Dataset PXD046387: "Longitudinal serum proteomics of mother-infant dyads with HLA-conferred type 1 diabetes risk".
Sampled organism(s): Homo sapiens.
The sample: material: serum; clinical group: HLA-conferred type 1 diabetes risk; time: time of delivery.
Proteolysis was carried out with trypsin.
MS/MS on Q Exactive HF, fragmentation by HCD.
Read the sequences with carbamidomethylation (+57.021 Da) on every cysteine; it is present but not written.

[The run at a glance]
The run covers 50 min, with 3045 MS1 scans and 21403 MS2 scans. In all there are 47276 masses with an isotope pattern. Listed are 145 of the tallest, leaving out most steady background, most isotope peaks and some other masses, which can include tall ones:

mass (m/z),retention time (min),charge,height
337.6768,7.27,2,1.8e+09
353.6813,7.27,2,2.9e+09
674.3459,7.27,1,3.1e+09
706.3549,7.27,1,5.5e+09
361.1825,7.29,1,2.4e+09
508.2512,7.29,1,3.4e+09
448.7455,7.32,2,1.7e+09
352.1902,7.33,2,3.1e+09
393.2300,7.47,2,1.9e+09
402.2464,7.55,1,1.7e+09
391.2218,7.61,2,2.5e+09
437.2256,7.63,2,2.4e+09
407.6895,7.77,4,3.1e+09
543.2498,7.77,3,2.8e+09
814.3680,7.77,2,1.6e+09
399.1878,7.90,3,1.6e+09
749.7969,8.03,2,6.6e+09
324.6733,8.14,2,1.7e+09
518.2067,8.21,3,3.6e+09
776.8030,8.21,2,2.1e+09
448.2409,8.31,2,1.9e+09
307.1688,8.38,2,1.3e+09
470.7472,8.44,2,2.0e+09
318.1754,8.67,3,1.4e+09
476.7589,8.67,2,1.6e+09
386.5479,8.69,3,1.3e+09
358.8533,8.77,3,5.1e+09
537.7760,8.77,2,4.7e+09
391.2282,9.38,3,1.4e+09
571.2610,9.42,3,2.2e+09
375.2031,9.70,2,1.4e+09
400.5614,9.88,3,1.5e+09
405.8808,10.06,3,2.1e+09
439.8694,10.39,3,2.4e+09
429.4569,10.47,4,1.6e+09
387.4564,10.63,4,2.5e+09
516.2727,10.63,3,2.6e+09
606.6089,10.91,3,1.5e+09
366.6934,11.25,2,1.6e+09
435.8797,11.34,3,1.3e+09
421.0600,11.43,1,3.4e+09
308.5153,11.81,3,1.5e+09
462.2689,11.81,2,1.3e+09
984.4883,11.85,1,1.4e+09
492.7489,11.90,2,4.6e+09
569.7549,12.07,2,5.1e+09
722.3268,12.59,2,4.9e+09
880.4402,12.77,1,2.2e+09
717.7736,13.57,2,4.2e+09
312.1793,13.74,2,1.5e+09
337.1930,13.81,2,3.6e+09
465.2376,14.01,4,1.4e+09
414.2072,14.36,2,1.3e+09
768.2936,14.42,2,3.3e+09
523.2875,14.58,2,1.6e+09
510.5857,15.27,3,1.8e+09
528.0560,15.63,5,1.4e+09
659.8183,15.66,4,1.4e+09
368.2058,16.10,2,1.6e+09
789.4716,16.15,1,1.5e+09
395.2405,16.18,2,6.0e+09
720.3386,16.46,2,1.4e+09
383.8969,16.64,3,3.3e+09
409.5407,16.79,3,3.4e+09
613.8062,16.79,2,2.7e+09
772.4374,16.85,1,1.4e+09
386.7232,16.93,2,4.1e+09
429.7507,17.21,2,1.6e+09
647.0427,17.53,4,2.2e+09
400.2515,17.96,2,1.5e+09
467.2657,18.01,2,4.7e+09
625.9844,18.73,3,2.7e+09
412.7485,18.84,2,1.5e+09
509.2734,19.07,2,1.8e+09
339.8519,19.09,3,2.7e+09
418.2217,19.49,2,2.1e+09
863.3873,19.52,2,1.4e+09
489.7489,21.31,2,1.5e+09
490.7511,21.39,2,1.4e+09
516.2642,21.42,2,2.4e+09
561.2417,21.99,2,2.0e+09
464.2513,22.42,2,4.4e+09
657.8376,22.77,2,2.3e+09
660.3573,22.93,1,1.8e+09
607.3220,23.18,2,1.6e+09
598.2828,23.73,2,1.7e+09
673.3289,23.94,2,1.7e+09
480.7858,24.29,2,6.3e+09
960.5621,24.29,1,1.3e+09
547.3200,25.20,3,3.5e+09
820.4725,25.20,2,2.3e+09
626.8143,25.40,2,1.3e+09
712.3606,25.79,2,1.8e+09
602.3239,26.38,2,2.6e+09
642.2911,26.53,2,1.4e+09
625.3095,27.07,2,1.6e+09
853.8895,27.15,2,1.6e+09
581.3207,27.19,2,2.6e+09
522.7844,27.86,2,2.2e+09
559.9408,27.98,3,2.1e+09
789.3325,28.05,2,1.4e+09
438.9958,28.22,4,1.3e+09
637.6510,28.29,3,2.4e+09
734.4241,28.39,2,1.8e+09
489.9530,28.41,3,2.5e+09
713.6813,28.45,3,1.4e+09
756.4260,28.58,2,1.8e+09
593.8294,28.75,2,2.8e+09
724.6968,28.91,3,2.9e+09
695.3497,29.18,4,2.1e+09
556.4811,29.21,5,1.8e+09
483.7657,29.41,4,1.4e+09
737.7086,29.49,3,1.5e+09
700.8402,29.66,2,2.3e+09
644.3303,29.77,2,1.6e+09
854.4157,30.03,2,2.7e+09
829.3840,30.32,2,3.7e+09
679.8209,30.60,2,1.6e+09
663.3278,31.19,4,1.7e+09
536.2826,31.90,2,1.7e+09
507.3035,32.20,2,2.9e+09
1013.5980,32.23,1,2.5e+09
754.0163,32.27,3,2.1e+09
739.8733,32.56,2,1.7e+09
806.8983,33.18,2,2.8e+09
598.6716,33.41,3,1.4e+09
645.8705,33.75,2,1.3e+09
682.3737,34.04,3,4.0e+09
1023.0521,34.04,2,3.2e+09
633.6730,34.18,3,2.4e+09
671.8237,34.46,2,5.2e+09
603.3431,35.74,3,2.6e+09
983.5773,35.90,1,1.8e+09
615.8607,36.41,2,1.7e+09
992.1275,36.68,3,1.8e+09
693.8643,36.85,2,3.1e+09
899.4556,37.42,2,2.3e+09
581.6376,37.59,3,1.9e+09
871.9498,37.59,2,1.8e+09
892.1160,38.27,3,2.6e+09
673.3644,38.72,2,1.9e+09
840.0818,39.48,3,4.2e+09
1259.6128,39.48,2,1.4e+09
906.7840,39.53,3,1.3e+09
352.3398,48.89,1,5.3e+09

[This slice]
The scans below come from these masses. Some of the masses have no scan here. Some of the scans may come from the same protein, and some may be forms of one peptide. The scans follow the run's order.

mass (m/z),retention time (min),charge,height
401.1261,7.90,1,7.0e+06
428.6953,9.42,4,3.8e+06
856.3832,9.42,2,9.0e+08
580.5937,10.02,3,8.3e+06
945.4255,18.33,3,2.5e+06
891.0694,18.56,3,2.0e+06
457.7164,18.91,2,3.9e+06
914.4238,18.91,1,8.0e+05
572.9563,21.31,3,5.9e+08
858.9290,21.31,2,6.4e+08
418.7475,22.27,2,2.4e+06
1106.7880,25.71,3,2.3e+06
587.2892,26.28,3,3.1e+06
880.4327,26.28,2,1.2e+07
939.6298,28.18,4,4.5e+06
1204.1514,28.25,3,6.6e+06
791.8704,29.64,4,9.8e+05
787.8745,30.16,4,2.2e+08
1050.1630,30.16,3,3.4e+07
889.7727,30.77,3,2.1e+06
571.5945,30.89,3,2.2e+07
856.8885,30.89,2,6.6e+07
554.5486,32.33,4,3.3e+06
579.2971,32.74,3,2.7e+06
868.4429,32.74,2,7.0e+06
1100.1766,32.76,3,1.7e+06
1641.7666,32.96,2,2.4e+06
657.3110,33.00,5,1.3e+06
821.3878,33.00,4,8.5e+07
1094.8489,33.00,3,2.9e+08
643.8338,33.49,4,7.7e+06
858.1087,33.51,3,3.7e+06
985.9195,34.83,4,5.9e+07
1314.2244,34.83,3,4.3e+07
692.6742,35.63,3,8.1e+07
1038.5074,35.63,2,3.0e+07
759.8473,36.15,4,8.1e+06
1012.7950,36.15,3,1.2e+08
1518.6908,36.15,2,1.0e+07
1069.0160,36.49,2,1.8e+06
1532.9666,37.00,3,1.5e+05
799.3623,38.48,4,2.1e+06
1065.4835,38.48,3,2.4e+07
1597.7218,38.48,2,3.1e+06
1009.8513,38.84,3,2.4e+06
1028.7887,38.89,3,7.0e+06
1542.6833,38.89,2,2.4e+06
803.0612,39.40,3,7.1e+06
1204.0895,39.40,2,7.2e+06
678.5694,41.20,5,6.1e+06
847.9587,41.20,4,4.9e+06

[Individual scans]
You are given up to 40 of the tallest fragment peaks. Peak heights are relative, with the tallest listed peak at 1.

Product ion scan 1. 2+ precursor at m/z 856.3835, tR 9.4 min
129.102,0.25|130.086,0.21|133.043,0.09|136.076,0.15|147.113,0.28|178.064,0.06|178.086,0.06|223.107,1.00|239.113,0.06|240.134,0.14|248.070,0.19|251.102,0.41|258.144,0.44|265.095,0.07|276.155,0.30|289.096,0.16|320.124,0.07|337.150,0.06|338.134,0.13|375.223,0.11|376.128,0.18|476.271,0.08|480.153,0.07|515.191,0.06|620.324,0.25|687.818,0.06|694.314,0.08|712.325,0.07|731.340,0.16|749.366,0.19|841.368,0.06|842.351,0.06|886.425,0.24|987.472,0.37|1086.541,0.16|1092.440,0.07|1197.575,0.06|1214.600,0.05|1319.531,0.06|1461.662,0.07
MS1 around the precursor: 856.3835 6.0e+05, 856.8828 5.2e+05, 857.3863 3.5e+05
Best match: SYSCQVTHEGSTVEK
Confidence in the match: 99%
Protein: Immunoglobulin lambda-1 light chain (P0DOX8) (or a close relative)
Annotated peaks:
129.102	y1-H2O+
130.086	y1-NH3+
133.043	C(cam) immonium
136.076	Y immonium
147.113	y1+
223.107	a2+
239.113	int(TH)
248.070	int(SC)
251.102	b2+
258.144	y2-H2O+
276.155	y2+
289.096	int(CQ)
320.124	b3-H2O+
338.134	b3+
375.223	y3+
376.128	int(SCQ)
476.271	y4+
480.153	b4-H2O+
620.324	y6+
687.818	y12++
731.340	y13++
749.366	y7+
886.425	y8+
987.472	y9+
1086.541	y10+
1092.440	b9+
1197.575	y11-NH3+
1214.600	y11+
1319.531	b12-H2O+
1461.662	y13+

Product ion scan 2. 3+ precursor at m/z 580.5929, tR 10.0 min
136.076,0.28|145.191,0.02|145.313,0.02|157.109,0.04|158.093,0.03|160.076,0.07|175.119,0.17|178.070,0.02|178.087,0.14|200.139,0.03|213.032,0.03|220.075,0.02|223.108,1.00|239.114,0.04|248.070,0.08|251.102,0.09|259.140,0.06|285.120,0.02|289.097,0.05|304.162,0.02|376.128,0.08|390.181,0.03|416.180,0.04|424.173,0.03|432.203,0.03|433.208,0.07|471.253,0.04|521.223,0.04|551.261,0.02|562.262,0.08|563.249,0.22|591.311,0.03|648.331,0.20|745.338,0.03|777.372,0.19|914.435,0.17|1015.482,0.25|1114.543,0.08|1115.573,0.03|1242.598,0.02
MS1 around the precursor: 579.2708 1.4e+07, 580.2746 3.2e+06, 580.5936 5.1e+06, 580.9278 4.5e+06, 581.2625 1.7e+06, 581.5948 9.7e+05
Compared with scan 1, this peptide measures about 28.00 Da heavier. Recurring here: scan 1's b2+. Shifted by that mass: that scan's y6+ to 648.331, y7+ to 777.372, y8+ to 914.435, y9+ to 1015.482, y10+ to 1114.543.
Best match: SYSCQVTHEGS[Formyl]TVEK
Confidence in the match: 70%
Close rivals: SYSCQVTHEGST[Formyl]VEK [15%]
The peaks do not settle the modification site.
Protein: Immunoglobulin lambda-1 light chain (P0DOX8) (or a close relative)
Annotated peaks under the best match:
136.076	Y immonium
223.108	a2+
239.114	int(TH)
248.070	int(SC)
251.102	b2+
289.097	int(CQ)
591.311	y5+
648.331	y6+
745.338	y13++
777.372	y7+
914.435	y8+
1015.482	y9+
1114.543	y10+
1242.598	y11+

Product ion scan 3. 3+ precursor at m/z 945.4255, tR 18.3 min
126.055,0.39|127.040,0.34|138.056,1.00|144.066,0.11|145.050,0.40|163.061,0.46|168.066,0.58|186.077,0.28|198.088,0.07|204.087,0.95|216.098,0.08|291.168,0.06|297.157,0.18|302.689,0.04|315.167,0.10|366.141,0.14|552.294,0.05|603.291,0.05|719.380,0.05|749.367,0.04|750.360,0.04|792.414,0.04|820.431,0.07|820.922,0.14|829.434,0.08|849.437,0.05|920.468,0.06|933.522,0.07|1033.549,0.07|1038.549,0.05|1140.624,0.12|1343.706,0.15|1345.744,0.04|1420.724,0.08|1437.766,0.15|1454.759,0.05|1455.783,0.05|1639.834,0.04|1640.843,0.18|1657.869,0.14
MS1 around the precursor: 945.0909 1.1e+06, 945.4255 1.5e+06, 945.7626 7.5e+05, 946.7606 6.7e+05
Best match: QSVPAHFVALN[Glycan:HexNAc2Hex6]GSK picked at isotope +1
Confidence in the match: 90%
Protein: Complement C2 (C2, P06681)
Annotated peaks:
138.056	HexNAc fragment
144.066	HexNAc fragment
168.066	HexNAc-2H2O
186.077	HexNAc-H2O
198.088	b2-H2O+
204.087	HexNAc
216.098	b2+
291.168	y3+
297.157	b3-H2O+
315.167	b3+
366.141	HexHexNAc
552.294	int(PAHFV)
603.291	b6-NH3+
749.367	b7-H2O+
750.360	b7-NH3+
829.434	Y1++
849.437	b8-NH3+
920.468	b9-NH3+
1033.549	b10-NH3+
1140.624	y11+
1454.759	Y0+
1657.869	Y1+

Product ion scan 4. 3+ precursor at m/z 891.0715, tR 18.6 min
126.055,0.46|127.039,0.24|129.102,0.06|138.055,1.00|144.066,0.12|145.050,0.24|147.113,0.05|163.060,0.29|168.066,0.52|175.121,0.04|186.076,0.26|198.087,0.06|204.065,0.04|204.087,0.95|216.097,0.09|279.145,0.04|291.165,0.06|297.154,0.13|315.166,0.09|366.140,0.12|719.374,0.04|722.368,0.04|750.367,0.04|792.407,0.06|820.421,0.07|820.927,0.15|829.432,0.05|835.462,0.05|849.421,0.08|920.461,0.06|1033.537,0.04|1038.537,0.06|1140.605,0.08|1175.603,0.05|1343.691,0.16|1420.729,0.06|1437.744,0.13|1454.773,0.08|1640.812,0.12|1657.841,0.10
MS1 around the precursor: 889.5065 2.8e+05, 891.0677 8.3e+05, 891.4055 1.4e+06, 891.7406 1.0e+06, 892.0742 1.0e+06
Best match: QSVPAHFVALN[Glycan:HexNAc2Hex5]GSK
Confidence in the match: 90%
Protein: Complement C2 (C2, P06681)
Annotated peaks:
129.102	y1-H2O+
138.055	HexNAc fragment
144.066	HexNAc fragment
147.113	y1+
168.066	HexNAc-2H2O
186.076	HexNAc-H2O
198.087	b2-H2O+
204.087	HexNAc
216.097	b2+
291.165	y3+
297.154	b3-H2O+
315.166	b3+
366.140	HexHexNAc
829.432	Y1++
835.462	y8+
849.421	b8-NH3+
920.461	b9-NH3+
1033.537	b10-NH3+
1140.605	y11+
1454.773	Y0+
1657.841	Y1+

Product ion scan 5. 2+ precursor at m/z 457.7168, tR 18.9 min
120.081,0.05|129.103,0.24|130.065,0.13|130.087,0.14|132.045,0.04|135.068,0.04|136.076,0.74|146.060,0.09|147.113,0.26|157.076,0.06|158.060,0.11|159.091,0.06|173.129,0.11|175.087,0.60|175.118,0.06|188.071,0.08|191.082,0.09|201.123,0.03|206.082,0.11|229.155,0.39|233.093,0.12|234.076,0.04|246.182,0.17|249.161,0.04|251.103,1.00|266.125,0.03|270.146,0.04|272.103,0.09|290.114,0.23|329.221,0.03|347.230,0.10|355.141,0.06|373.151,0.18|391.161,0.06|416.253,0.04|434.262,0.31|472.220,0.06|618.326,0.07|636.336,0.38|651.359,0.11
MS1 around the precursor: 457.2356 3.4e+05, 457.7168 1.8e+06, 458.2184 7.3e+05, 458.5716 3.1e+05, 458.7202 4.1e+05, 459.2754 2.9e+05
Best match: DYW[Oxidation]STVK
Confidence in the match: 90%
Protein: Apolipoprotein C-III (APOC3, P02656)
Annotated peaks:
129.103	y1-H2O+
130.087	y1-NH3+
136.076	Y immonium
147.113	y1+
159.091	W immonium
173.129	int(TV-CO)
201.123	int(TV)
229.155	y2-NH3+
246.182	y2+
251.103	a2+
272.103	int(W[Oxidation]S-H2O)
290.114	int(W[Oxidation]S)
329.221	y3-H2O+
347.230	y3+
373.151	int(W[Oxidation]ST-H2O)
391.161	int(W[Oxidation]ST)
416.253	y4-H2O+
434.262	y4+
618.326	y5-H2O+
636.336	y5+

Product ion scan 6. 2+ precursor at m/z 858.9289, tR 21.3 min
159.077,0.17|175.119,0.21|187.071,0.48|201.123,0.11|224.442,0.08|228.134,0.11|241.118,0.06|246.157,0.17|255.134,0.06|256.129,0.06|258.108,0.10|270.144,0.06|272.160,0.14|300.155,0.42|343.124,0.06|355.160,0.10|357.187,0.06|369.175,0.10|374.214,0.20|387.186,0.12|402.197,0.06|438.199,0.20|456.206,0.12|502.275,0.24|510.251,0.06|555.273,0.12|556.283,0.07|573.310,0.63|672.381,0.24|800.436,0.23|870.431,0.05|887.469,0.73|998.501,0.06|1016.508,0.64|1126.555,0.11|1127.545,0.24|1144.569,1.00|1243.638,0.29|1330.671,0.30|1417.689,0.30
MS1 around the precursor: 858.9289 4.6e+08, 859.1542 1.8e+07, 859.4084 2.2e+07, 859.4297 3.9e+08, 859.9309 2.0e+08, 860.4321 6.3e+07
Best match: DALSSVQESQVAQQAR
Confidence in the match: 99%
Protein: Apolipoprotein C-III (APOC3, P02656)
Annotated peaks:
159.077	a2+
175.119	y1+
187.071	b2+
201.123	int(LS)
228.134	int(VQ)
246.157	y2+
258.108	int(QE)
272.160	a3+
300.155	b3+
357.187	y3-NH3+
369.175	b4-H2O+
374.214	y3+
387.186	b4+
402.197	int(SSVQ)
456.206	b5-H2O+
502.275	y4+
555.273	b6-H2O+
556.283	y5-NH3+
573.310	y5+
672.381	y6+
800.436	y7+
887.469	y8+
998.501	y9-H2O+
1016.508	y9+
1127.545	y10-NH3+
1243.638	y11+
1330.671	y12+
1417.689	y13+

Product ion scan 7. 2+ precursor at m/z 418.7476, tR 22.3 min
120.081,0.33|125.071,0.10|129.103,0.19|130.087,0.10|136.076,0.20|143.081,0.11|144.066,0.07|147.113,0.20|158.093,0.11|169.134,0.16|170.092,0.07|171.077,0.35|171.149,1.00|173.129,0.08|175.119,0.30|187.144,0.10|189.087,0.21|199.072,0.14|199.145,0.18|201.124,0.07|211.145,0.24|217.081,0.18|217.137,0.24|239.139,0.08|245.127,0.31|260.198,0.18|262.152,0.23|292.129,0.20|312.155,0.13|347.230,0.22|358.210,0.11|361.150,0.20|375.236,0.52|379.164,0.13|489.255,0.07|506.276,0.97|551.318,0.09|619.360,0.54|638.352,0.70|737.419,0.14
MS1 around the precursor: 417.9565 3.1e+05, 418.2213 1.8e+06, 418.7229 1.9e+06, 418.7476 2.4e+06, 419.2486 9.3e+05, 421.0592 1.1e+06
Best match: VVSGFSLK
Confidence in the match: 99%
Protein: Coagulation factor XI (F11, P03951)
Annotated peaks:
120.081	F immonium
129.103	y1-H2O+
130.087	y1-NH3+
147.113	y1+
171.149	a2+
199.145	b2+
239.139	y4-NH3++
260.198	y2+
292.129	int(SGF)
347.230	y3+
379.164	int(SGFS)
551.318	y5+
638.352	y6+
737.419	y7+

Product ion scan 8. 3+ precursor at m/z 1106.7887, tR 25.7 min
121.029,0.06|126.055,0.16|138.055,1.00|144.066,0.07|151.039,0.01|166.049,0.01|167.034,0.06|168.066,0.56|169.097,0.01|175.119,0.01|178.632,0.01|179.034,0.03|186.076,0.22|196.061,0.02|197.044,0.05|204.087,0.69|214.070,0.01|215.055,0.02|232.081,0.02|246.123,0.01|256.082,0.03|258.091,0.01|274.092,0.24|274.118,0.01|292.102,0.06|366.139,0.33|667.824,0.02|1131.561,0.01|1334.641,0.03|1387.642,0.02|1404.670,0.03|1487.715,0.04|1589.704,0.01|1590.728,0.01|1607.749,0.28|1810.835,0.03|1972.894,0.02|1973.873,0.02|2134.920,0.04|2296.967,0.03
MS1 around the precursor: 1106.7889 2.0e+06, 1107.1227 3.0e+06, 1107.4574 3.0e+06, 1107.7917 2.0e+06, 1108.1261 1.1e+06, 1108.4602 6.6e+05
Best match: not identified

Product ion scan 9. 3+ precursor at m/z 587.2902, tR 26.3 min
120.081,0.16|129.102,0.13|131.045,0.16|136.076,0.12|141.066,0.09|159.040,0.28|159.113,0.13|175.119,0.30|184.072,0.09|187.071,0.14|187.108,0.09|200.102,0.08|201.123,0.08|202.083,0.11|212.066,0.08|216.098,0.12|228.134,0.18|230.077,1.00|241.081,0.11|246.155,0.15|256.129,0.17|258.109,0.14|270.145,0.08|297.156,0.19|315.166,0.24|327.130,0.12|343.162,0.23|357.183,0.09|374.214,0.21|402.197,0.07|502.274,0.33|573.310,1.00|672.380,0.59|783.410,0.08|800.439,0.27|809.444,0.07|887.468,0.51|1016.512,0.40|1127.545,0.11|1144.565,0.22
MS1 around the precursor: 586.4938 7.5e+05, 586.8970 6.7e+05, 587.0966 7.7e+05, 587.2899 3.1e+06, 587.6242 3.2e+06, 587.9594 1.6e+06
Against scan 6, the neutral mass is about 43.01 Da heavier. The peaks in common include scan 6's y2+, y3+, y4+, y5+, y6+, y7+, y8+ and y9+. Moved by the same mass: scan 6's b2+ to 230.077, b3+ to 343.162.
Best match: [Carbamyl]-DALSSVQESQVAQQAR
Confidence in the match: 85%
Protein: Apolipoprotein C-III (APOC3, P02656)
Annotated peaks:
131.045	a1+
159.040	b1+
159.113	int(SV-CO)
175.119	y1+
187.108	int(SV)
200.102	int(AQ)
201.123	int(LS)
202.083	a2+
212.066	b2-H2O+
216.098	int(SQ)
228.134	int(VQ)
230.077	b2+
246.155	y2+
258.109	int(QE)
315.166	a3+
343.162	b3+
374.214	y3+
402.197	int(SSVQ)
502.274	y4+
573.310	y5+
672.380	y6+
783.410	y7-NH3+
800.439	y7+
887.468	y8+
1016.512	y9+
1127.545	y10-NH3+
1144.565	y10+

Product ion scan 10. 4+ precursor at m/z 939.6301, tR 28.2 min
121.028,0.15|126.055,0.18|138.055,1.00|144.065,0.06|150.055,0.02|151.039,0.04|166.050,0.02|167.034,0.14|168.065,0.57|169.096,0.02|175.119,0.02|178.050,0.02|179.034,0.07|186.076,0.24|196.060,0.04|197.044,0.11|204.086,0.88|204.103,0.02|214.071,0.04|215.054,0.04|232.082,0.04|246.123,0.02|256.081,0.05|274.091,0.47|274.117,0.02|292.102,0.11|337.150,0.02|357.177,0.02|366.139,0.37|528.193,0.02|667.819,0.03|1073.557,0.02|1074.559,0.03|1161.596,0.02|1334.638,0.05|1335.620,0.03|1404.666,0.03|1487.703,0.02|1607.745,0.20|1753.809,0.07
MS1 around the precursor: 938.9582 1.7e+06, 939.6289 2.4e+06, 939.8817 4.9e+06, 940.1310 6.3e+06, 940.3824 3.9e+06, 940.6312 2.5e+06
Best match: unassigned

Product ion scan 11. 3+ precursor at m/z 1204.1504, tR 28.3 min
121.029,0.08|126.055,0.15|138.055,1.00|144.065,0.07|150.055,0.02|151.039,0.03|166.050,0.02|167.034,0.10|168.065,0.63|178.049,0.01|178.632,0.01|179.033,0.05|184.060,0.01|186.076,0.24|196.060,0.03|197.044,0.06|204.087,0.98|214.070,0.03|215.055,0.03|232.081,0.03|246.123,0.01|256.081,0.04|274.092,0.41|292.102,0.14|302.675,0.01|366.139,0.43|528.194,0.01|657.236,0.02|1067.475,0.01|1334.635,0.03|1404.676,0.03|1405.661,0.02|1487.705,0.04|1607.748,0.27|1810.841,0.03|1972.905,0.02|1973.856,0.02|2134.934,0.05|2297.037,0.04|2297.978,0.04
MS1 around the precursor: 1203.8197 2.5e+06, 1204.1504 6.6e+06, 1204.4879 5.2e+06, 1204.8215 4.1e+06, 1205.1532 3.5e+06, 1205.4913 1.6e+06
Best match: no reliable match

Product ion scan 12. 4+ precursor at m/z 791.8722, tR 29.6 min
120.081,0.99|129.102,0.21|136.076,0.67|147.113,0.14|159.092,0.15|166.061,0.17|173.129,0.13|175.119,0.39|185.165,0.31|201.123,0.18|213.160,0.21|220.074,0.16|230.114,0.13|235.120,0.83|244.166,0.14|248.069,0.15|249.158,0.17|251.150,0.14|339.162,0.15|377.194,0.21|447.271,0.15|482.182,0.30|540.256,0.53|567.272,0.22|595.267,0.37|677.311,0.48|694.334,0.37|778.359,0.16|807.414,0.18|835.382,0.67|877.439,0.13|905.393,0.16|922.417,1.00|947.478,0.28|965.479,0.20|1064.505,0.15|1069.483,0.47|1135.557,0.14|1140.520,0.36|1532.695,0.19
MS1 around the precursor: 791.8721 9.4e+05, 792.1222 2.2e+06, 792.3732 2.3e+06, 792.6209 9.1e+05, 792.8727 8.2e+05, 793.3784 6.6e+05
Best match: CSPHLVLSALTSDNHGATYAFSGTHYW[Oxidation]R
Confidence in the match: 90%
Protein: Hemopexin (HPX, P02790)
Annotated peaks:
120.081	F immonium
136.076	Y immonium
159.092	W immonium
173.129	int(LS-CO)
175.119	y1+
185.165	int(LV-CO)
201.123	int(LS)
213.160	int(LV)
220.074	a2+
230.114	int(GAT)
235.120	int(PH)
248.069	b2+
251.150	int(HL)
339.162	y4++
377.194	y2+
447.271	int(PHLV)
482.182	b4+
540.256	y3+
567.272	a5+
595.267	b5+
677.311	y4+
694.334	b6+
778.359	y5+
807.414	b7+
835.382	y6+
905.393	y7-NH3+
922.417	y7+
947.478	b9-H2O+
965.479	b9+
1069.483	y8+
1140.520	y9+
1532.695	y13+

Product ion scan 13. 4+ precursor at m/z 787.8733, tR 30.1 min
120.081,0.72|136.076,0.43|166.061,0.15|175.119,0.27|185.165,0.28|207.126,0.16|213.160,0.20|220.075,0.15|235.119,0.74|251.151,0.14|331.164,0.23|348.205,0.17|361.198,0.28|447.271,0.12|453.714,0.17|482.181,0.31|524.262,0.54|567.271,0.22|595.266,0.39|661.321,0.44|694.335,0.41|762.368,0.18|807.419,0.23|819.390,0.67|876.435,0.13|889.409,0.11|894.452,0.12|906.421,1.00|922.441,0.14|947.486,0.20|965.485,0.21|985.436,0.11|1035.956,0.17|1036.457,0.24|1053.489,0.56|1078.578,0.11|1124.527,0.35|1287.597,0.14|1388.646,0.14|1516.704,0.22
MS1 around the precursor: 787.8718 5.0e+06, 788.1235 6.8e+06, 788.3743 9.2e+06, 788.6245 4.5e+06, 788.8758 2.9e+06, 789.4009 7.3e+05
Relative to scan 12, the neutral mass is about 16.00 Da lighter. The peaks in common include scan 12's b4+, b5+, b6+, b7+, b9+ and y1+. Shifted by that mass, divided by the ion's charge: that scan's y2+ to 361.198, y3+ to 524.262, y4+ to 661.321, y4++ to 331.164, y5+ to 762.368.
Best match: CSPHLVLSALTSDNHGATYAFSGTHYWR
Confidence in the match: 99%
Protein: Hemopexin (HPX, P02790)
Annotated peaks:
120.081	F immonium
136.076	Y immonium
175.119	y1+
185.165	int(LV-CO)
207.126	int(PH-CO)
213.160	int(LV)
220.075	a2+
235.119	int(PH)
251.151	int(HL)
331.164	y4++
348.205	int(PHL)
361.198	y2+
447.271	int(PHLV)
453.714	y7++
482.181	b4+
524.262	y3+
567.271	a5+
595.266	b5+
661.321	y4+
694.335	b6+
762.368	y5+
807.419	b7+
819.390	y6+
876.435	b8-H2O+
894.452	b8+
906.421	y7+
922.441	b18-H2O++
947.486	b9-H2O+
965.485	b9+
985.436	y17++
1035.956	y18++
1036.457	y8-NH3+
1053.489	y8+
1078.578	b10+
1124.527	y9+
1287.597	y10+
1388.646	y11+
1516.704	y13+

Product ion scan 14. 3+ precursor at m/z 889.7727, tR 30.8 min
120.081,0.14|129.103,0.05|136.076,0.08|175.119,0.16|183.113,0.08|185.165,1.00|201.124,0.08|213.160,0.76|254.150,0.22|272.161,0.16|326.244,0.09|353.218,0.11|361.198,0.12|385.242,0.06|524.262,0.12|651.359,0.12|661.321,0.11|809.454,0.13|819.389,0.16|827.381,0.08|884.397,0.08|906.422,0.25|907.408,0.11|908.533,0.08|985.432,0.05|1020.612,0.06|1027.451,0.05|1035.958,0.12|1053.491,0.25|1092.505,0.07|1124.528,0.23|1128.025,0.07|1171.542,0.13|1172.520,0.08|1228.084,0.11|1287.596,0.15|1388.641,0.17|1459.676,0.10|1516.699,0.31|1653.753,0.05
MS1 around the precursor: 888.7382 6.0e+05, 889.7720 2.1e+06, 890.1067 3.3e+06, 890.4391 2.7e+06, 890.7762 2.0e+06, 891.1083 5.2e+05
Relative to scan 13, this peptide measures about 481.17 Da lighter. The peaks in common include that scan's y7+, y8+, y9+, y10+, y11+, y13+, y17++ and y18++. Moved by the same mass: that scan's b6+ to 213.160 (b2+ here), b7+ to 326.244 (b3+ here).
Best match: LVLSALTSDNHGATYAFSGTHYWR
Confidence in the match: 99%
Protein: Hemopexin (HPX, P02790)
Annotated peaks:
120.081	F immonium
136.076	Y immonium
175.119	y1+
183.113	int(LS-H2O)
185.165	a2+
201.124	int(LS)
213.160	b2+
254.150	int(LSA-H2O)
272.161	int(LSA)
326.244	b3+
361.198	y2+
385.242	int(LSAL)
524.262	y3+
661.321	y4+
819.389	y6+
827.381	y14++
884.397	y15++
906.422	y7+
985.432	y17++
1027.451	y18-NH3++
1035.958	y18++
1053.491	y8+
1092.505	y19++
1124.528	y9+
1128.025	y20++
1171.542	y21++
1228.084	y22++
1287.596	y10+
1388.641	y11+
1459.676	y12+
1516.699	y13+
1653.753	y14+

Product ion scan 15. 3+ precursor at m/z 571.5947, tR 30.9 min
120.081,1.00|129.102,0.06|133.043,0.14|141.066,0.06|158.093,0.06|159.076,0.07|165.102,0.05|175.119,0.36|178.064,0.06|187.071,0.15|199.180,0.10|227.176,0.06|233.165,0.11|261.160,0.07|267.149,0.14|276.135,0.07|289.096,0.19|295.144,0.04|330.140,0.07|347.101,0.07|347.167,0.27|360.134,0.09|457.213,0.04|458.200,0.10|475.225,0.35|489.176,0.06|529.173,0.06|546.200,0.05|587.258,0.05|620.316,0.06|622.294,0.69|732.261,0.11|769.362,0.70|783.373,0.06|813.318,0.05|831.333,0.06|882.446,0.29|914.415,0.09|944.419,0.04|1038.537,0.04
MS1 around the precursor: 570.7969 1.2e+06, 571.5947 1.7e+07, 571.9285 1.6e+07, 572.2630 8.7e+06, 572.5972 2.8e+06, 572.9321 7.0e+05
Best match: GECQAEGVLFFQGDR
Confidence in the match: 99%
Protein: Hemopexin (HPX, P02790)
Annotated peaks:
120.081	F immonium
133.043	C(cam) immonium
158.093	y1-NH3+
159.076	a2+
175.119	y1+
187.071	b2+
233.165	int(LF-CO)
261.160	int(LF)
267.149	int(FF-CO)
276.135	int(FQ)
289.096	int(CQ)
295.144	int(FF)
330.140	y3-NH3+
347.101	b3+
347.167	y3+
360.134	int(CQA)
457.213	y4-H2O+
458.200	y4-NH3+
475.225	y4+
489.176	int(ECQA)
529.173	b5-NH3+
546.200	b5+
622.294	y5+
732.261	b7+
769.362	y6+
813.318	b8-H2O+
831.333	b8+
882.446	y7+
944.419	b9+
1038.537	y9+

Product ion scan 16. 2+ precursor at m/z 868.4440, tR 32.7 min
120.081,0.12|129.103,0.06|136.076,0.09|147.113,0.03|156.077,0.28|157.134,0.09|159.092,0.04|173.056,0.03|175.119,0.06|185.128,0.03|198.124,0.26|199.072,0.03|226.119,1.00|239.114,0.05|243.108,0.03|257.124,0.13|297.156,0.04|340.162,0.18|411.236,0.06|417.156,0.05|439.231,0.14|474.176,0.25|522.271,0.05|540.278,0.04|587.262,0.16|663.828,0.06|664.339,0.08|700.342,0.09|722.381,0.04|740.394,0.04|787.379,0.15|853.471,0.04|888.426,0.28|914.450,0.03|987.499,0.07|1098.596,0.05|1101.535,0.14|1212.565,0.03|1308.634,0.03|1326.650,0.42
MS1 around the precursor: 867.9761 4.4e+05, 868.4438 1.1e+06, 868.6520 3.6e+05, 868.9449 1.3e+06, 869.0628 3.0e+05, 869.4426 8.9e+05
Best match: ALPQPQNVTSLLGCTH
Confidence in the match: 99%
Protein: Hemopexin (HPX, P02790)
Annotated peaks:
156.077	y1+
157.134	a2+
185.128	b2+
198.124	int(PQ-CO)
226.119	int(PQ)
239.114	y2-H2O+
243.108	int(QN)
257.124	y2+
340.162	int(PQN)
417.156	y3+
439.231	int(PQNV)
474.176	y4+
540.278	int(PQNVT)
587.262	y5+
663.828	y12++
664.339	int(PQPQNV)
700.342	y6+
787.379	y7+
888.426	y8+
987.499	y9+
1101.535	y10+
1212.565	y11-NH3+
1308.634	y12-H2O+
1326.650	y12+

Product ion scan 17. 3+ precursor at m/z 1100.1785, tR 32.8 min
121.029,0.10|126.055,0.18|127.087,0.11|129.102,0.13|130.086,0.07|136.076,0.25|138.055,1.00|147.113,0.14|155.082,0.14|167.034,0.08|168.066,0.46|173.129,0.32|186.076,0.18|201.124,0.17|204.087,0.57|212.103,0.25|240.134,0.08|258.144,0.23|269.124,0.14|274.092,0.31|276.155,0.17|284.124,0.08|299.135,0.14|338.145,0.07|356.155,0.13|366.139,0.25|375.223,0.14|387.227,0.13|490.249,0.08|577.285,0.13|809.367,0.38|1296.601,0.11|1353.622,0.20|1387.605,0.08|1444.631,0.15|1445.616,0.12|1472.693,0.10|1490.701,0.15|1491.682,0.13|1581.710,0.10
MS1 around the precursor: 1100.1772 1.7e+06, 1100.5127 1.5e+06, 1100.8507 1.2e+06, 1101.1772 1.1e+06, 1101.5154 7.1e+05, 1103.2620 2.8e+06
Best match: SLGPNSCSANGP[Oxidation]GLYLIHGPNLYCYSDVEK
Confidence in the match: 30%
Protein: Hemopexin (HPX, P02790), if the peptide is right
Annotated peaks:
129.102	y1-H2O+
130.086	y1-NH3+
136.076	Y immonium
147.113	y1+
173.129	a2+
201.124	b2+
240.134	b3-H2O+
258.144	b3+
269.124	int(GPN)
276.155	y2+
299.135	int(PNS)
356.155	int(GPNS)
375.223	y3+
490.249	y4+
577.285	y5+
1387.605	y11+
1444.631	y12+
1472.693	y26++
1491.682	b15+
1581.710	y13+

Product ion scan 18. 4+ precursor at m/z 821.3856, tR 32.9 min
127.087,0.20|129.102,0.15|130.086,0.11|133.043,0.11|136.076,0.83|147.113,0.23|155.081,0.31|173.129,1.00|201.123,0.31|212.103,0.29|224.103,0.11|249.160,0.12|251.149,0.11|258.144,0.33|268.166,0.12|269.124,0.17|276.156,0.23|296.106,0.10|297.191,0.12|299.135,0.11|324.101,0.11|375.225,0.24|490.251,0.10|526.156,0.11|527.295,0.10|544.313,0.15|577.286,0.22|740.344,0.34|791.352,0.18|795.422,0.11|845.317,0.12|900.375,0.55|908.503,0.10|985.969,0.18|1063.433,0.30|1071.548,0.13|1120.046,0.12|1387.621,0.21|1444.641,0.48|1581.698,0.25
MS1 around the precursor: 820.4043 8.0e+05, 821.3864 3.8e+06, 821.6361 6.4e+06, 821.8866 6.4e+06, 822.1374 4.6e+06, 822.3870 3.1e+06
Best match: SLGPNSCSANGPGLYLIHGPNLYCYSDVEK
Confidence in the match: 90%
Protein: Hemopexin (HPX, P02790)
Annotated peaks:
127.087	int(GP-CO)
129.102	y1-H2O+
130.086	y1-NH3+
133.043	C(cam) immonium
136.076	Y immonium
147.113	y1+
155.081	int(GP)
173.129	a2+
201.123	b2+
212.103	int(PN)
251.149	int(IH)
258.144	b3+
268.166	int(LGP)
269.124	int(GPN)
276.156	y2+
296.106	int(YC-CO)
299.135	int(PNS)
324.101	int(YC)
375.225	y3+
490.251	y4+
526.156	int(CYSD)
527.295	int(YLIH)
544.313	int(PGLYL)
577.286	y5+
740.344	y6+
791.352	y13++
900.375	y7+
985.969	y16++
1063.433	y8+
1387.621	y11+
1444.641	y12+
1581.698	y13+

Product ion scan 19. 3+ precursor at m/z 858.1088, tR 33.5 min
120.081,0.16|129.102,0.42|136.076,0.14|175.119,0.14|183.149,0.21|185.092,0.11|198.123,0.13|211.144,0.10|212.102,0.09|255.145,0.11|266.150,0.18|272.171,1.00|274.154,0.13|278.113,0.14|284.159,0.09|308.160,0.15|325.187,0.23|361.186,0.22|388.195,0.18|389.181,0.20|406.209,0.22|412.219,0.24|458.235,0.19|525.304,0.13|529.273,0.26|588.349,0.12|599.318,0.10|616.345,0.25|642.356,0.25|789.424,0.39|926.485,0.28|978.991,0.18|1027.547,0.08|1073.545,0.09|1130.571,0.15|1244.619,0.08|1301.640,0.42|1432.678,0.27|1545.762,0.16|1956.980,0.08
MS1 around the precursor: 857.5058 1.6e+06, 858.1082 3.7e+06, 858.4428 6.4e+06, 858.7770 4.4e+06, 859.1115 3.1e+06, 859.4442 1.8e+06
Best match: KYNPIPSVQLMGNGFHFLAGEPR
Confidence in the match: 99%
Protein: Complement component C6 (C6, P13671)
Annotated peaks:
120.081	F immonium
136.076	Y immonium
175.119	y1+
183.149	int(PI-CO)
185.092	int(PS)
211.144	int(PI)
212.102	int(NP)
255.145	y2-NH3+
266.150	int(PSV-H2O)
272.171	y2+
274.154	b2-H2O+
278.113	int(YN)
284.159	int(PSV)
325.187	int(NPI)
388.195	b3-H2O+
389.181	b3-NH3+
406.209	b3+
412.219	int(PSVQ)
458.235	y4+
525.304	int(PSVQL)
529.273	y5+
588.349	a5+
599.318	b5-NH3+
616.345	b5+
642.356	y6+
789.424	y7+
926.485	y8+
978.991	y18++
1027.547	b9+
1073.545	y9+
1130.571	y10+
1244.619	y11+
1301.640	y12+
1432.678	y13+
1545.762	y14+
1956.980	y18+

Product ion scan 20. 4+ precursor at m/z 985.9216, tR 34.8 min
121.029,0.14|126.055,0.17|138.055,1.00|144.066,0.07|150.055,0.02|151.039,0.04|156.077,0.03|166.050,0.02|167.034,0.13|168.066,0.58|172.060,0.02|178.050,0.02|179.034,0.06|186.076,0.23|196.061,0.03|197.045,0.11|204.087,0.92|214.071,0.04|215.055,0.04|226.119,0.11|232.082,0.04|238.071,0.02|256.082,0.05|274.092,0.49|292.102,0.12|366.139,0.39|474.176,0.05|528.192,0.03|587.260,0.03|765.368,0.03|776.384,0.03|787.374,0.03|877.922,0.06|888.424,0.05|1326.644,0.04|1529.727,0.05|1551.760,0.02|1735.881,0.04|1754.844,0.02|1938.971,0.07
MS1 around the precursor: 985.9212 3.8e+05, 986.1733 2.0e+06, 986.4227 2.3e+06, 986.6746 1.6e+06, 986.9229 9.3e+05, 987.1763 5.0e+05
Best match: ALPQPQN[Glycan:HexNAc4Hex5NeuAc2]VTSLLGCTH
Confidence in the match: 90%
Protein: Hemopexin (HPX, P02790)
Annotated peaks:
138.055	HexNAc fragment
144.066	HexNAc fragment
156.077	y1+
168.066	HexNAc-2H2O
186.076	HexNAc-H2O
204.087	HexNAc
226.119	int(PQ)
274.092	NeuAc-H2O
292.102	NeuAc
366.139	HexHexNAc
474.176	y4+
528.192	Hex2HexNAc
587.260	y5+
776.384	y14++
787.374	y7+
888.424	y8+
1326.644	y12+
1551.760	y14+
1735.881	Y0+
1938.971	Y1+

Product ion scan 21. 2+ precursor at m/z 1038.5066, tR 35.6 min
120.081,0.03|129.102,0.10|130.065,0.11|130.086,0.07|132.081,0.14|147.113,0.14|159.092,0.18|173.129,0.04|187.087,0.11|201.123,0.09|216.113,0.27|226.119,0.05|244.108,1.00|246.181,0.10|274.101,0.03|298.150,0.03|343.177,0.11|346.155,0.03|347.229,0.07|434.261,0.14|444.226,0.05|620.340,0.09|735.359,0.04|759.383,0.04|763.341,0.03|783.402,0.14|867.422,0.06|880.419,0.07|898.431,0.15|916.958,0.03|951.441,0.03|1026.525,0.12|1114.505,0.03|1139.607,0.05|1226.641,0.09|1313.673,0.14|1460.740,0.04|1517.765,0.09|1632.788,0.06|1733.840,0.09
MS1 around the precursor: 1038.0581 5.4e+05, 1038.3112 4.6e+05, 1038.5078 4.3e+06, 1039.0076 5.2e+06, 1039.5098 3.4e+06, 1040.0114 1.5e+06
Against scan 5, the neutral mass is about 1161.58 Da heavier. Shared peaks include that scan's y1+, y2+, y3+ and y4+.
Best match: GWVTDGFSSLKDYWSTVK
Confidence in the match: 99%
Protein: Apolipoprotein C-III (APOC3, P02656)
Annotated peaks:
120.081	F immonium
129.102	y1-H2O+
130.086	y1-NH3+
147.113	y1+
159.092	W immonium
173.129	int(VT-CO)
201.123	int(VT)
216.113	a2+
244.108	b2+
246.181	y2+
274.101	int(TDG)
343.177	b3+
347.229	y3+
434.261	y4+
444.226	b4+
620.340	y5+
759.383	y13++
763.341	b7+
783.402	y6+
867.422	y15++
880.419	y7-H2O+
898.431	y7+
916.958	y16++
1026.525	y8+
1139.607	y9+
1226.641	y10+
1313.673	y11+
1460.740	y12+
1517.765	y13+
1632.788	y14+
1733.840	y15+

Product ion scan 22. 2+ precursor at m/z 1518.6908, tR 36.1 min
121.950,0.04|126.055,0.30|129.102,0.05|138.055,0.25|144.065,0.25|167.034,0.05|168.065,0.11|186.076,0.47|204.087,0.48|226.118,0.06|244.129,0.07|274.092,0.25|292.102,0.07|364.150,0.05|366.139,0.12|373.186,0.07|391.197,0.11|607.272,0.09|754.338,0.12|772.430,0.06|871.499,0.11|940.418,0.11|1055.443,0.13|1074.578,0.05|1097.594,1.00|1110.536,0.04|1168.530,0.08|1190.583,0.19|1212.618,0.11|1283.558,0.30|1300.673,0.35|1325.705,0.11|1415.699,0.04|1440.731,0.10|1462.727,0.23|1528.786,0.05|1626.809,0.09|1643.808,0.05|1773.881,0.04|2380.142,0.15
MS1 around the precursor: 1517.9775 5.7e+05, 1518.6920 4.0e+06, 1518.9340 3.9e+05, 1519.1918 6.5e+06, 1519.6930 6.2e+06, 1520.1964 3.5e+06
Best match: DKFSEFWDLDPEVRPTSAVAA + O-linked sugar of composition HexNAc1Hex1NeuAc1 (+656.228 Da) (site open)
Confidence in the match: 90%
Protein: Apolipoprotein C-III (APOC3, P02656)
Annotated peaks:
138.055	HexNAc fragment
144.065	HexNAc fragment
168.065	HexNAc-2H2O
186.076	HexNAc-H2O
204.087	HexNAc
226.118	b2-H2O+
244.129	b2+
274.092	NeuAc-H2O
292.102	NeuAc
364.150	int(FSE)
366.139	HexHexNAc
373.186	b3-H2O+
391.197	b3+
607.272	b5+
754.338	b6+
772.430	y8+
871.499	y9+
940.418	b7+
1055.443	b8+
1097.594	y11+
1110.536	b19++
1168.530	b9+
1190.583	Y0++
1212.618	y12+
1283.558	b10+
1325.705	y13+
1440.731	y14+
1626.809	y15+
1773.881	y16+
2380.142	Y0+

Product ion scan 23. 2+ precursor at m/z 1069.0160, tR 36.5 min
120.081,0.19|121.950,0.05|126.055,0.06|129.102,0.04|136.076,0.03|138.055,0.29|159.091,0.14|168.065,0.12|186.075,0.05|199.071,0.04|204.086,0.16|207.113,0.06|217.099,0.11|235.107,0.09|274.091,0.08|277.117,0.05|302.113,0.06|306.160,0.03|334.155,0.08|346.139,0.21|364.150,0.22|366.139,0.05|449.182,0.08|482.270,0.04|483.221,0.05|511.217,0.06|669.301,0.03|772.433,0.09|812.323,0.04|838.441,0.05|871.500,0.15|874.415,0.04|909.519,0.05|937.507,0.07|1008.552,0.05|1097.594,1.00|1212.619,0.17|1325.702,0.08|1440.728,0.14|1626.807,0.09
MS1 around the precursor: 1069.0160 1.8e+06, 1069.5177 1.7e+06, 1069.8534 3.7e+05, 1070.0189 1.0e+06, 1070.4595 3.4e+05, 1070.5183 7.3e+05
Best match: FSEFWDLDPEVRPTSAVAA
Confidence in the match: 99%
Protein: Apolipoprotein C-III (APOC3, P02656)
Annotated peaks:
120.081	F immonium
159.091	W immonium
207.113	a2+
217.099	b2-H2O+
235.107	b2+
277.117	int(EF)
302.113	int(WD)
306.160	int(FW-CO)
334.155	int(FW)
346.139	b3-H2O+
364.150	b3+
449.182	int(FWD)
482.270	int(PEVR)
483.221	a4+
511.217	b4+
772.433	y8+
812.323	b6+
871.500	y9+
1097.594	y11+
1212.619	y12+
1325.702	y13+
1440.728	y14+
1626.807	y15+

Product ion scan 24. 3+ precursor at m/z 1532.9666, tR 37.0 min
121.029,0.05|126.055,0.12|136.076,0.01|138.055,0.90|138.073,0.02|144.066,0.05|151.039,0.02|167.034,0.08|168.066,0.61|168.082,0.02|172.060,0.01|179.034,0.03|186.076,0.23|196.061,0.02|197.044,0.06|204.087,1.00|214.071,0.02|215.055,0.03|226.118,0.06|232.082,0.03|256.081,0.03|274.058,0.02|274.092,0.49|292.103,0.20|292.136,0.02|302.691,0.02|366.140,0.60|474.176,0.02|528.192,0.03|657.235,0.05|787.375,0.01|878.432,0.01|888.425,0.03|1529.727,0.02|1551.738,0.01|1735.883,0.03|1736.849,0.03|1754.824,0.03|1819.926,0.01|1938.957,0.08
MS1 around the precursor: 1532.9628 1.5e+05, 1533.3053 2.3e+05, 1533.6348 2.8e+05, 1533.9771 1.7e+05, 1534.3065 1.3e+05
Best match: ALPQPQN[Glycan:HexNAc5Hex6NeuAc3]VTSLLGCTH
Confidence in the match: 90%
Protein: Hemopexin (HPX, P02790)
Annotated peaks:
138.055	HexNAc fragment
144.066	HexNAc fragment
168.066	HexNAc-2H2O
186.076	HexNAc-H2O
204.087	HexNAc
226.118	int(PQ)
274.092	NeuAc-H2O
292.103	NeuAc
366.140	HexHexNAc
474.176	y4+
528.192	Hex2HexNAc
657.235	HexHexNAcNeuAc
787.375	y7+
888.425	y8+
1551.738	y14+
1735.883	Y0+
1938.957	Y1+

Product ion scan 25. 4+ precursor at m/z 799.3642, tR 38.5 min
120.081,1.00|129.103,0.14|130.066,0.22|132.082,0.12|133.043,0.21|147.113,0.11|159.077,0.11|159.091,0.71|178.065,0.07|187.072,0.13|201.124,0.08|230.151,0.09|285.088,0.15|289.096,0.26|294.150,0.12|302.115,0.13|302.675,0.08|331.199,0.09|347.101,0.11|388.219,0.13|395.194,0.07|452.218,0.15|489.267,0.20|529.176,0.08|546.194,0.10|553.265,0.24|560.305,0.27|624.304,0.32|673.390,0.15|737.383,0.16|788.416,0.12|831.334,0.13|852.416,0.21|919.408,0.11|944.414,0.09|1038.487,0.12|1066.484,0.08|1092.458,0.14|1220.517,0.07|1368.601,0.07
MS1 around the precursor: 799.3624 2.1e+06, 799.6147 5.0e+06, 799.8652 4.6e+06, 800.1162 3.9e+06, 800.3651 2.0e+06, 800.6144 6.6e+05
Relative to scan 15, the neutral mass is about 1481.67 Da heavier. Shared peaks include that scan's b2+, b3+, b5+, b8+ and b9+.
Best match: GECQAEGVLFFQGDREWFWDLATGTM[Oxidation]K
Confidence in the match: 99%
Protein: Hemopexin (HPX, P02790)
Annotated peaks:
120.081	F immonium
129.103	y1-H2O+
133.043	C(cam) immonium
147.113	y1+
159.077	a2+
159.091	W immonium
187.072	b2+
230.151	y2-CH4SO+
289.096	int(CQ)
294.150	y2+
302.115	int(WD)
331.199	y3-CH4SO+
347.101	b3+
388.219	y4-CH4SO+
395.194	y3+
452.218	y4+
489.267	y5-CH4SO+
529.176	b5-NH3+
546.194	b5+
553.265	y5+
560.305	y6-CH4SO+
624.304	y6+
673.390	y7-CH4SO+
737.383	y7+
788.416	y8-CH4SO+
831.334	b8+
852.416	y8+
944.414	b9+
1038.487	y9+

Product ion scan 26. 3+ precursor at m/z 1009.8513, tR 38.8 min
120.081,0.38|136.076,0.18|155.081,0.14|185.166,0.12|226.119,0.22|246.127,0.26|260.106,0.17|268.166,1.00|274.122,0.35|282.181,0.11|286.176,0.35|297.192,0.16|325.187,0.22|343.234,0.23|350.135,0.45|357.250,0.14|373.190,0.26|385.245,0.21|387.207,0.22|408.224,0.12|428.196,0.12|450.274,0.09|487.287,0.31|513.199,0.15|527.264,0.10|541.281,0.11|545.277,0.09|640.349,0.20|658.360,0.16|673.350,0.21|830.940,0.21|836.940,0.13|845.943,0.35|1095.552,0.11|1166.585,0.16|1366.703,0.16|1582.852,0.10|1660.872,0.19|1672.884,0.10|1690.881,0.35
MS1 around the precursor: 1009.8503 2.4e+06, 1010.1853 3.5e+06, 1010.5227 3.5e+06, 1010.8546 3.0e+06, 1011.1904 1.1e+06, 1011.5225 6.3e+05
Best match: no peptide assigned

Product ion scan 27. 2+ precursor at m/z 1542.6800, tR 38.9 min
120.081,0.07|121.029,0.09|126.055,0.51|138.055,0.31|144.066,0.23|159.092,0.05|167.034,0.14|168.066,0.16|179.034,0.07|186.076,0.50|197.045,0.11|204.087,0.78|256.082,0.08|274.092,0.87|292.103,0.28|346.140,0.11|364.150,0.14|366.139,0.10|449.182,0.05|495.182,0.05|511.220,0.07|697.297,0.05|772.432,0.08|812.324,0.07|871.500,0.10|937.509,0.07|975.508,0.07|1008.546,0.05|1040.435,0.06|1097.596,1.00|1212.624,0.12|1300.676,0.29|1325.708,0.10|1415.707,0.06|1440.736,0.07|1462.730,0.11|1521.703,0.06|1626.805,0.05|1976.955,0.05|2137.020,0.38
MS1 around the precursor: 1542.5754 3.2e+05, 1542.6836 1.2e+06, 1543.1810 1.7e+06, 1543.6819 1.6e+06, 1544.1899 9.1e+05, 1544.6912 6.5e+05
Best match: FSEFWDLDPEVRPTSAVAA with O-linked sugar of composition HexNAc1Hex1NeuAc2 (+947.323 Da) (unlocalised)
Confidence in the match: 90%
Protein: Apolipoprotein C-III (APOC3, P02656)
Annotated peaks:
120.081	F immonium
138.055	HexNAc fragment
144.066	HexNAc fragment
159.092	W immonium
168.066	HexNAc-2H2O
186.076	HexNAc-H2O
204.087	HexNAc
274.092	NeuAc-H2O
292.103	NeuAc
346.140	b3-H2O+
364.150	b3+
366.139	HexHexNAc
449.182	int(FWD)
511.220	b4+
697.297	b5+
772.432	y8+
812.324	b6+
871.500	y9+
1040.435	b8+
1097.596	y11+
1212.624	y12+
1325.708	y13+
1440.736	y14+
1521.703	b12+
1626.805	y15+
1976.955	b17+
2137.020	Y0+

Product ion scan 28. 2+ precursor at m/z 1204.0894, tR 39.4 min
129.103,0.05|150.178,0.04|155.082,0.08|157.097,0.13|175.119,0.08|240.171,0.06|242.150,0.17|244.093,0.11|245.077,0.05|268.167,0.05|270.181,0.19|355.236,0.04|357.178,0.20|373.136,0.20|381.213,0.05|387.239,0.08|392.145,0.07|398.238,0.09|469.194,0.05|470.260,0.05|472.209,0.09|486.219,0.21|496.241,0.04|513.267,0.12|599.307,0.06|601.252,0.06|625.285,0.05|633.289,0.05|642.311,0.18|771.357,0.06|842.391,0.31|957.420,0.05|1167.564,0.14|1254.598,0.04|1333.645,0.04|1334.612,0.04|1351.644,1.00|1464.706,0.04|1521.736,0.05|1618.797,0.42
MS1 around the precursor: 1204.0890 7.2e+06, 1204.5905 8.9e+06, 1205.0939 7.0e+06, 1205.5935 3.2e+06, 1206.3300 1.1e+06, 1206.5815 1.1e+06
Best match: [Carbamyl]-LLQDEFPGIPSPLDAAVECHR
Confidence in the match: 85%
Protein: Hemopexin (HPX, P02790)
Annotated peaks:
129.103	a1+
155.082	int(PG)
157.097	b1+
175.119	y1+
242.150	int(LQ)
244.093	int(QD)
245.077	int(DE)
268.167	int(PGI)
270.181	b2+
357.178	int(LQD)
373.136	int(QDE)
381.213	b3-NH3+
392.145	int(DEF)
398.238	b3+
472.209	y3+
486.219	int(LQDE)
496.241	b4-NH3+
513.267	b4+
601.252	y4+
625.285	b5-NH3+
642.311	b5+
771.357	y6+
842.391	y7+
957.420	y8+
1167.564	y10+
1254.598	y11+
1333.645	y12-H2O+
1334.612	y12-NH3+
1351.644	y12+
1521.736	y14+
1618.797	y15+

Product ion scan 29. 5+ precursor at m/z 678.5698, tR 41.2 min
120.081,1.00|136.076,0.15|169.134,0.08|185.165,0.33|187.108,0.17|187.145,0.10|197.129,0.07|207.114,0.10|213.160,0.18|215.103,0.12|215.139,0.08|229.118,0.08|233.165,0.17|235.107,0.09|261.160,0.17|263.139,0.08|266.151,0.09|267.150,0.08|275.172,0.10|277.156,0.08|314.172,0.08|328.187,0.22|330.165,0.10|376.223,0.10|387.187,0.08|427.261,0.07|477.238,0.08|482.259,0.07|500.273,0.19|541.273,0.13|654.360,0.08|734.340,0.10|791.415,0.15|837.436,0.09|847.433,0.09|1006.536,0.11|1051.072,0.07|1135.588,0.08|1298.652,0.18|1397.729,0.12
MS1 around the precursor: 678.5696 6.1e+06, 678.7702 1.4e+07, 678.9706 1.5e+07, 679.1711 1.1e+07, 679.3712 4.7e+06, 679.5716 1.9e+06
Best match: LTDVAPVSFFLVLDVVYLVYESKHLHEGAK
Confidence in the match: 90%
Protein: Apolipoprotein L1 (APOL1, O14791)
Annotated peaks:
120.081	F immonium
136.076	Y immonium
185.165	int(LV-CO)
187.108	int(VS)
187.145	a2+
197.129	b2-H2O+
207.114	int(SF-CO)
213.160	int(LV)
215.103	int(DV)
215.139	b2+
229.118	int(LD)
233.165	int(FL-CO)
235.107	int(SF)
261.160	int(FL)
263.139	int(VY)
275.172	y3+
277.156	int(YL)
314.172	int(DVV)
328.187	int(VLD)
330.165	b3+
376.223	int(VYL)
387.187	y4-NH3+
477.238	int(DVVY)
482.259	b5-H2O+
500.273	b5+
541.273	y5+
654.360	y6+
791.415	y7+
837.436	y14++
1006.536	y9+
1135.588	y10+
1298.652	y11+
1397.729	y12+

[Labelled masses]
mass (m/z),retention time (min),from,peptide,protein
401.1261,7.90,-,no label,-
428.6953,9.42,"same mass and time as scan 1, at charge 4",SYSCQVTHEGSTVEK,Immunoglobulin lambda-1 light chain (P0DOX8) (or a close relative)
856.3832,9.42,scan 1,SYSCQVTHEGSTVEK,Immunoglobulin lambda-1 light chain (P0DOX8) (or a close relative)
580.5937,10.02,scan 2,SYSCQVTHEGS[Formyl]TVEK (site uncertain),Immunoglobulin lambda-1 light chain (P0DOX8) (or a close relative)
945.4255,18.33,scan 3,QSVPAHFVALN[Glycan:HexNAc2Hex6]GSK picked at isotope +1,C2
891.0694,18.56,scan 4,QSVPAHFVALN[Glycan:HexNAc2Hex5]GSK,C2
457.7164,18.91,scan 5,DYW[Oxidation]STVK,APOC3
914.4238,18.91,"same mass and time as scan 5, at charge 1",DYW[Oxidation]STVK,APOC3
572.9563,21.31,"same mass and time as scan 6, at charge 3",DALSSVQESQVAQQAR,APOC3
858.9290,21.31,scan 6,DALSSVQESQVAQQAR,APOC3
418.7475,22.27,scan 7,VVSGFSLK,F11
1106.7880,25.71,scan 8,no label,-
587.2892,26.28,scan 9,[Carbamyl]-DALSSVQESQVAQQAR,APOC3
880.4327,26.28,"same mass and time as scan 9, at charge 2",[Carbamyl]-DALSSVQESQVAQQAR,APOC3
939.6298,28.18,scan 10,no label,-
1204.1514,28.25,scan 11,no label,-
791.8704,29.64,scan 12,CSPHLVLSALTSDNHGATYAFSGTHYW[Oxidation]R,HPX
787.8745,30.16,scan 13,CSPHLVLSALTSDNHGATYAFSGTHYWR,HPX
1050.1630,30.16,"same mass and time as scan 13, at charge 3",CSPHLVLSALTSDNHGATYAFSGTHYWR,HPX
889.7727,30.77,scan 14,LVLSALTSDNHGATYAFSGTHYWR,HPX
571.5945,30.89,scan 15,GECQAEGVLFFQGDR,HPX
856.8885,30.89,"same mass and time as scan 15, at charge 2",GECQAEGVLFFQGDR,HPX
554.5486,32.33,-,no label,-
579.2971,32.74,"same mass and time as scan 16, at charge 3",ALPQPQNVTSLLGCTH,HPX
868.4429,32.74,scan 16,ALPQPQNVTSLLGCTH,HPX
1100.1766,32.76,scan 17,SLGPNSCSANGP[Oxidation]GLYLIHGPNLYCYSDVEK (only a guess),"HPX, if the peptide is right"
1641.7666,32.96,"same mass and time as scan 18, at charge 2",SLGPNSCSANGPGLYLIHGPNLYCYSDVEK,HPX
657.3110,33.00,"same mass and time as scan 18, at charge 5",SLGPNSCSANGPGLYLIHGPNLYCYSDVEK,HPX
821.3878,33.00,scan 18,SLGPNSCSANGPGLYLIHGPNLYCYSDVEK,HPX
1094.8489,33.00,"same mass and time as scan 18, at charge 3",SLGPNSCSANGPGLYLIHGPNLYCYSDVEK,HPX
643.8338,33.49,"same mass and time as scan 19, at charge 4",KYNPIPSVQLMGNGFHFLAGEPR,C6
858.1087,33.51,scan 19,KYNPIPSVQLMGNGFHFLAGEPR,C6
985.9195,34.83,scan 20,ALPQPQN[Glycan:HexNAc4Hex5NeuAc2]VTSLLGCTH,HPX
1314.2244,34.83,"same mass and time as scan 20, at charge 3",ALPQPQN[Glycan:HexNAc4Hex5NeuAc2]VTSLLGCTH,HPX
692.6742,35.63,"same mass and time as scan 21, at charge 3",GWVTDGFSSLKDYWSTVK,APOC3
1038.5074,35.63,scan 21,GWVTDGFSSLKDYWSTVK,APOC3
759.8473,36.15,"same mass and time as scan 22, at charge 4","DKFSEFWDLDPEVRPTSAVAA plus O-linked sugar of composition HexNAc1Hex1NeuAc1 (+656.228 Da), site not determined",APOC3
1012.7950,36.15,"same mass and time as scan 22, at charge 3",DKFSEFWDLDPEVRPTSAVAA with O-linked sugar of composition HexNAc1Hex1NeuAc1 (+656.228 Da) (unlocalised),APOC3
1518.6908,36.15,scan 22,"DKFSEFWDLDPEVRPTSAVAA, carrying O-linked sugar of composition HexNAc1Hex1NeuAc1 (+656.228 Da) at an undetermined site",APOC3
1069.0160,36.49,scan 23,FSEFWDLDPEVRPTSAVAA,APOC3
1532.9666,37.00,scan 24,ALPQPQN[Glycan:HexNAc5Hex6NeuAc3]VTSLLGCTH,HPX
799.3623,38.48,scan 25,GECQAEGVLFFQGDREWFWDLATGTM[Oxidation]K,HPX
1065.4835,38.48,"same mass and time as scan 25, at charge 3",GECQAEGVLFFQGDREWFWDLATGTM[Oxidation]K,HPX
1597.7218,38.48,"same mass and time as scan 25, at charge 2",GECQAEGVLFFQGDREWFWDLATGTM[Oxidation]K,HPX
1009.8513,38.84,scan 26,no label,-
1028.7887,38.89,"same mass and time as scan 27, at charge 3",FSEFWDLDPEVRPTSAVAA + O-linked sugar of composition HexNAc1Hex1NeuAc2 (+947.323 Da) (site open),APOC3
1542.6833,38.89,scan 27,FSEFWDLDPEVRPTSAVAA with O-linked sugar of composition HexNAc1Hex1NeuAc2 (+947.323 Da); the site is not settled,APOC3
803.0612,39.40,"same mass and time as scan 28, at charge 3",[Carbamyl]-LLQDEFPGIPSPLDAAVECHR,HPX
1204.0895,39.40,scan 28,[Carbamyl]-LLQDEFPGIPSPLDAAVECHR,HPX
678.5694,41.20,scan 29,LTDVAPVSFFLVLDVVYLVYESKHLHEGAK,APOL1
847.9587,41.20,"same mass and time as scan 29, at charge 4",LTDVAPVSFFLVLDVVYLVYESKHLHEGAK,APOL1

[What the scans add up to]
- Scans 5, 6, 9, 21, 22, 23 and 27: 5 peptides of Apolipoprotein C-III (APOC3, P02656). These scans cover residues 45-99 of its 99 residues.
- Scans 12, 13, 14, 15, 16, 18, 20, 24, 25 and 28: 7 peptides of Hemopexin (HPX, P02790). These scans cover residues 131-178, 257-284, 412-441 and 447-462 of its 462 residues. Scan 17 may belong here too.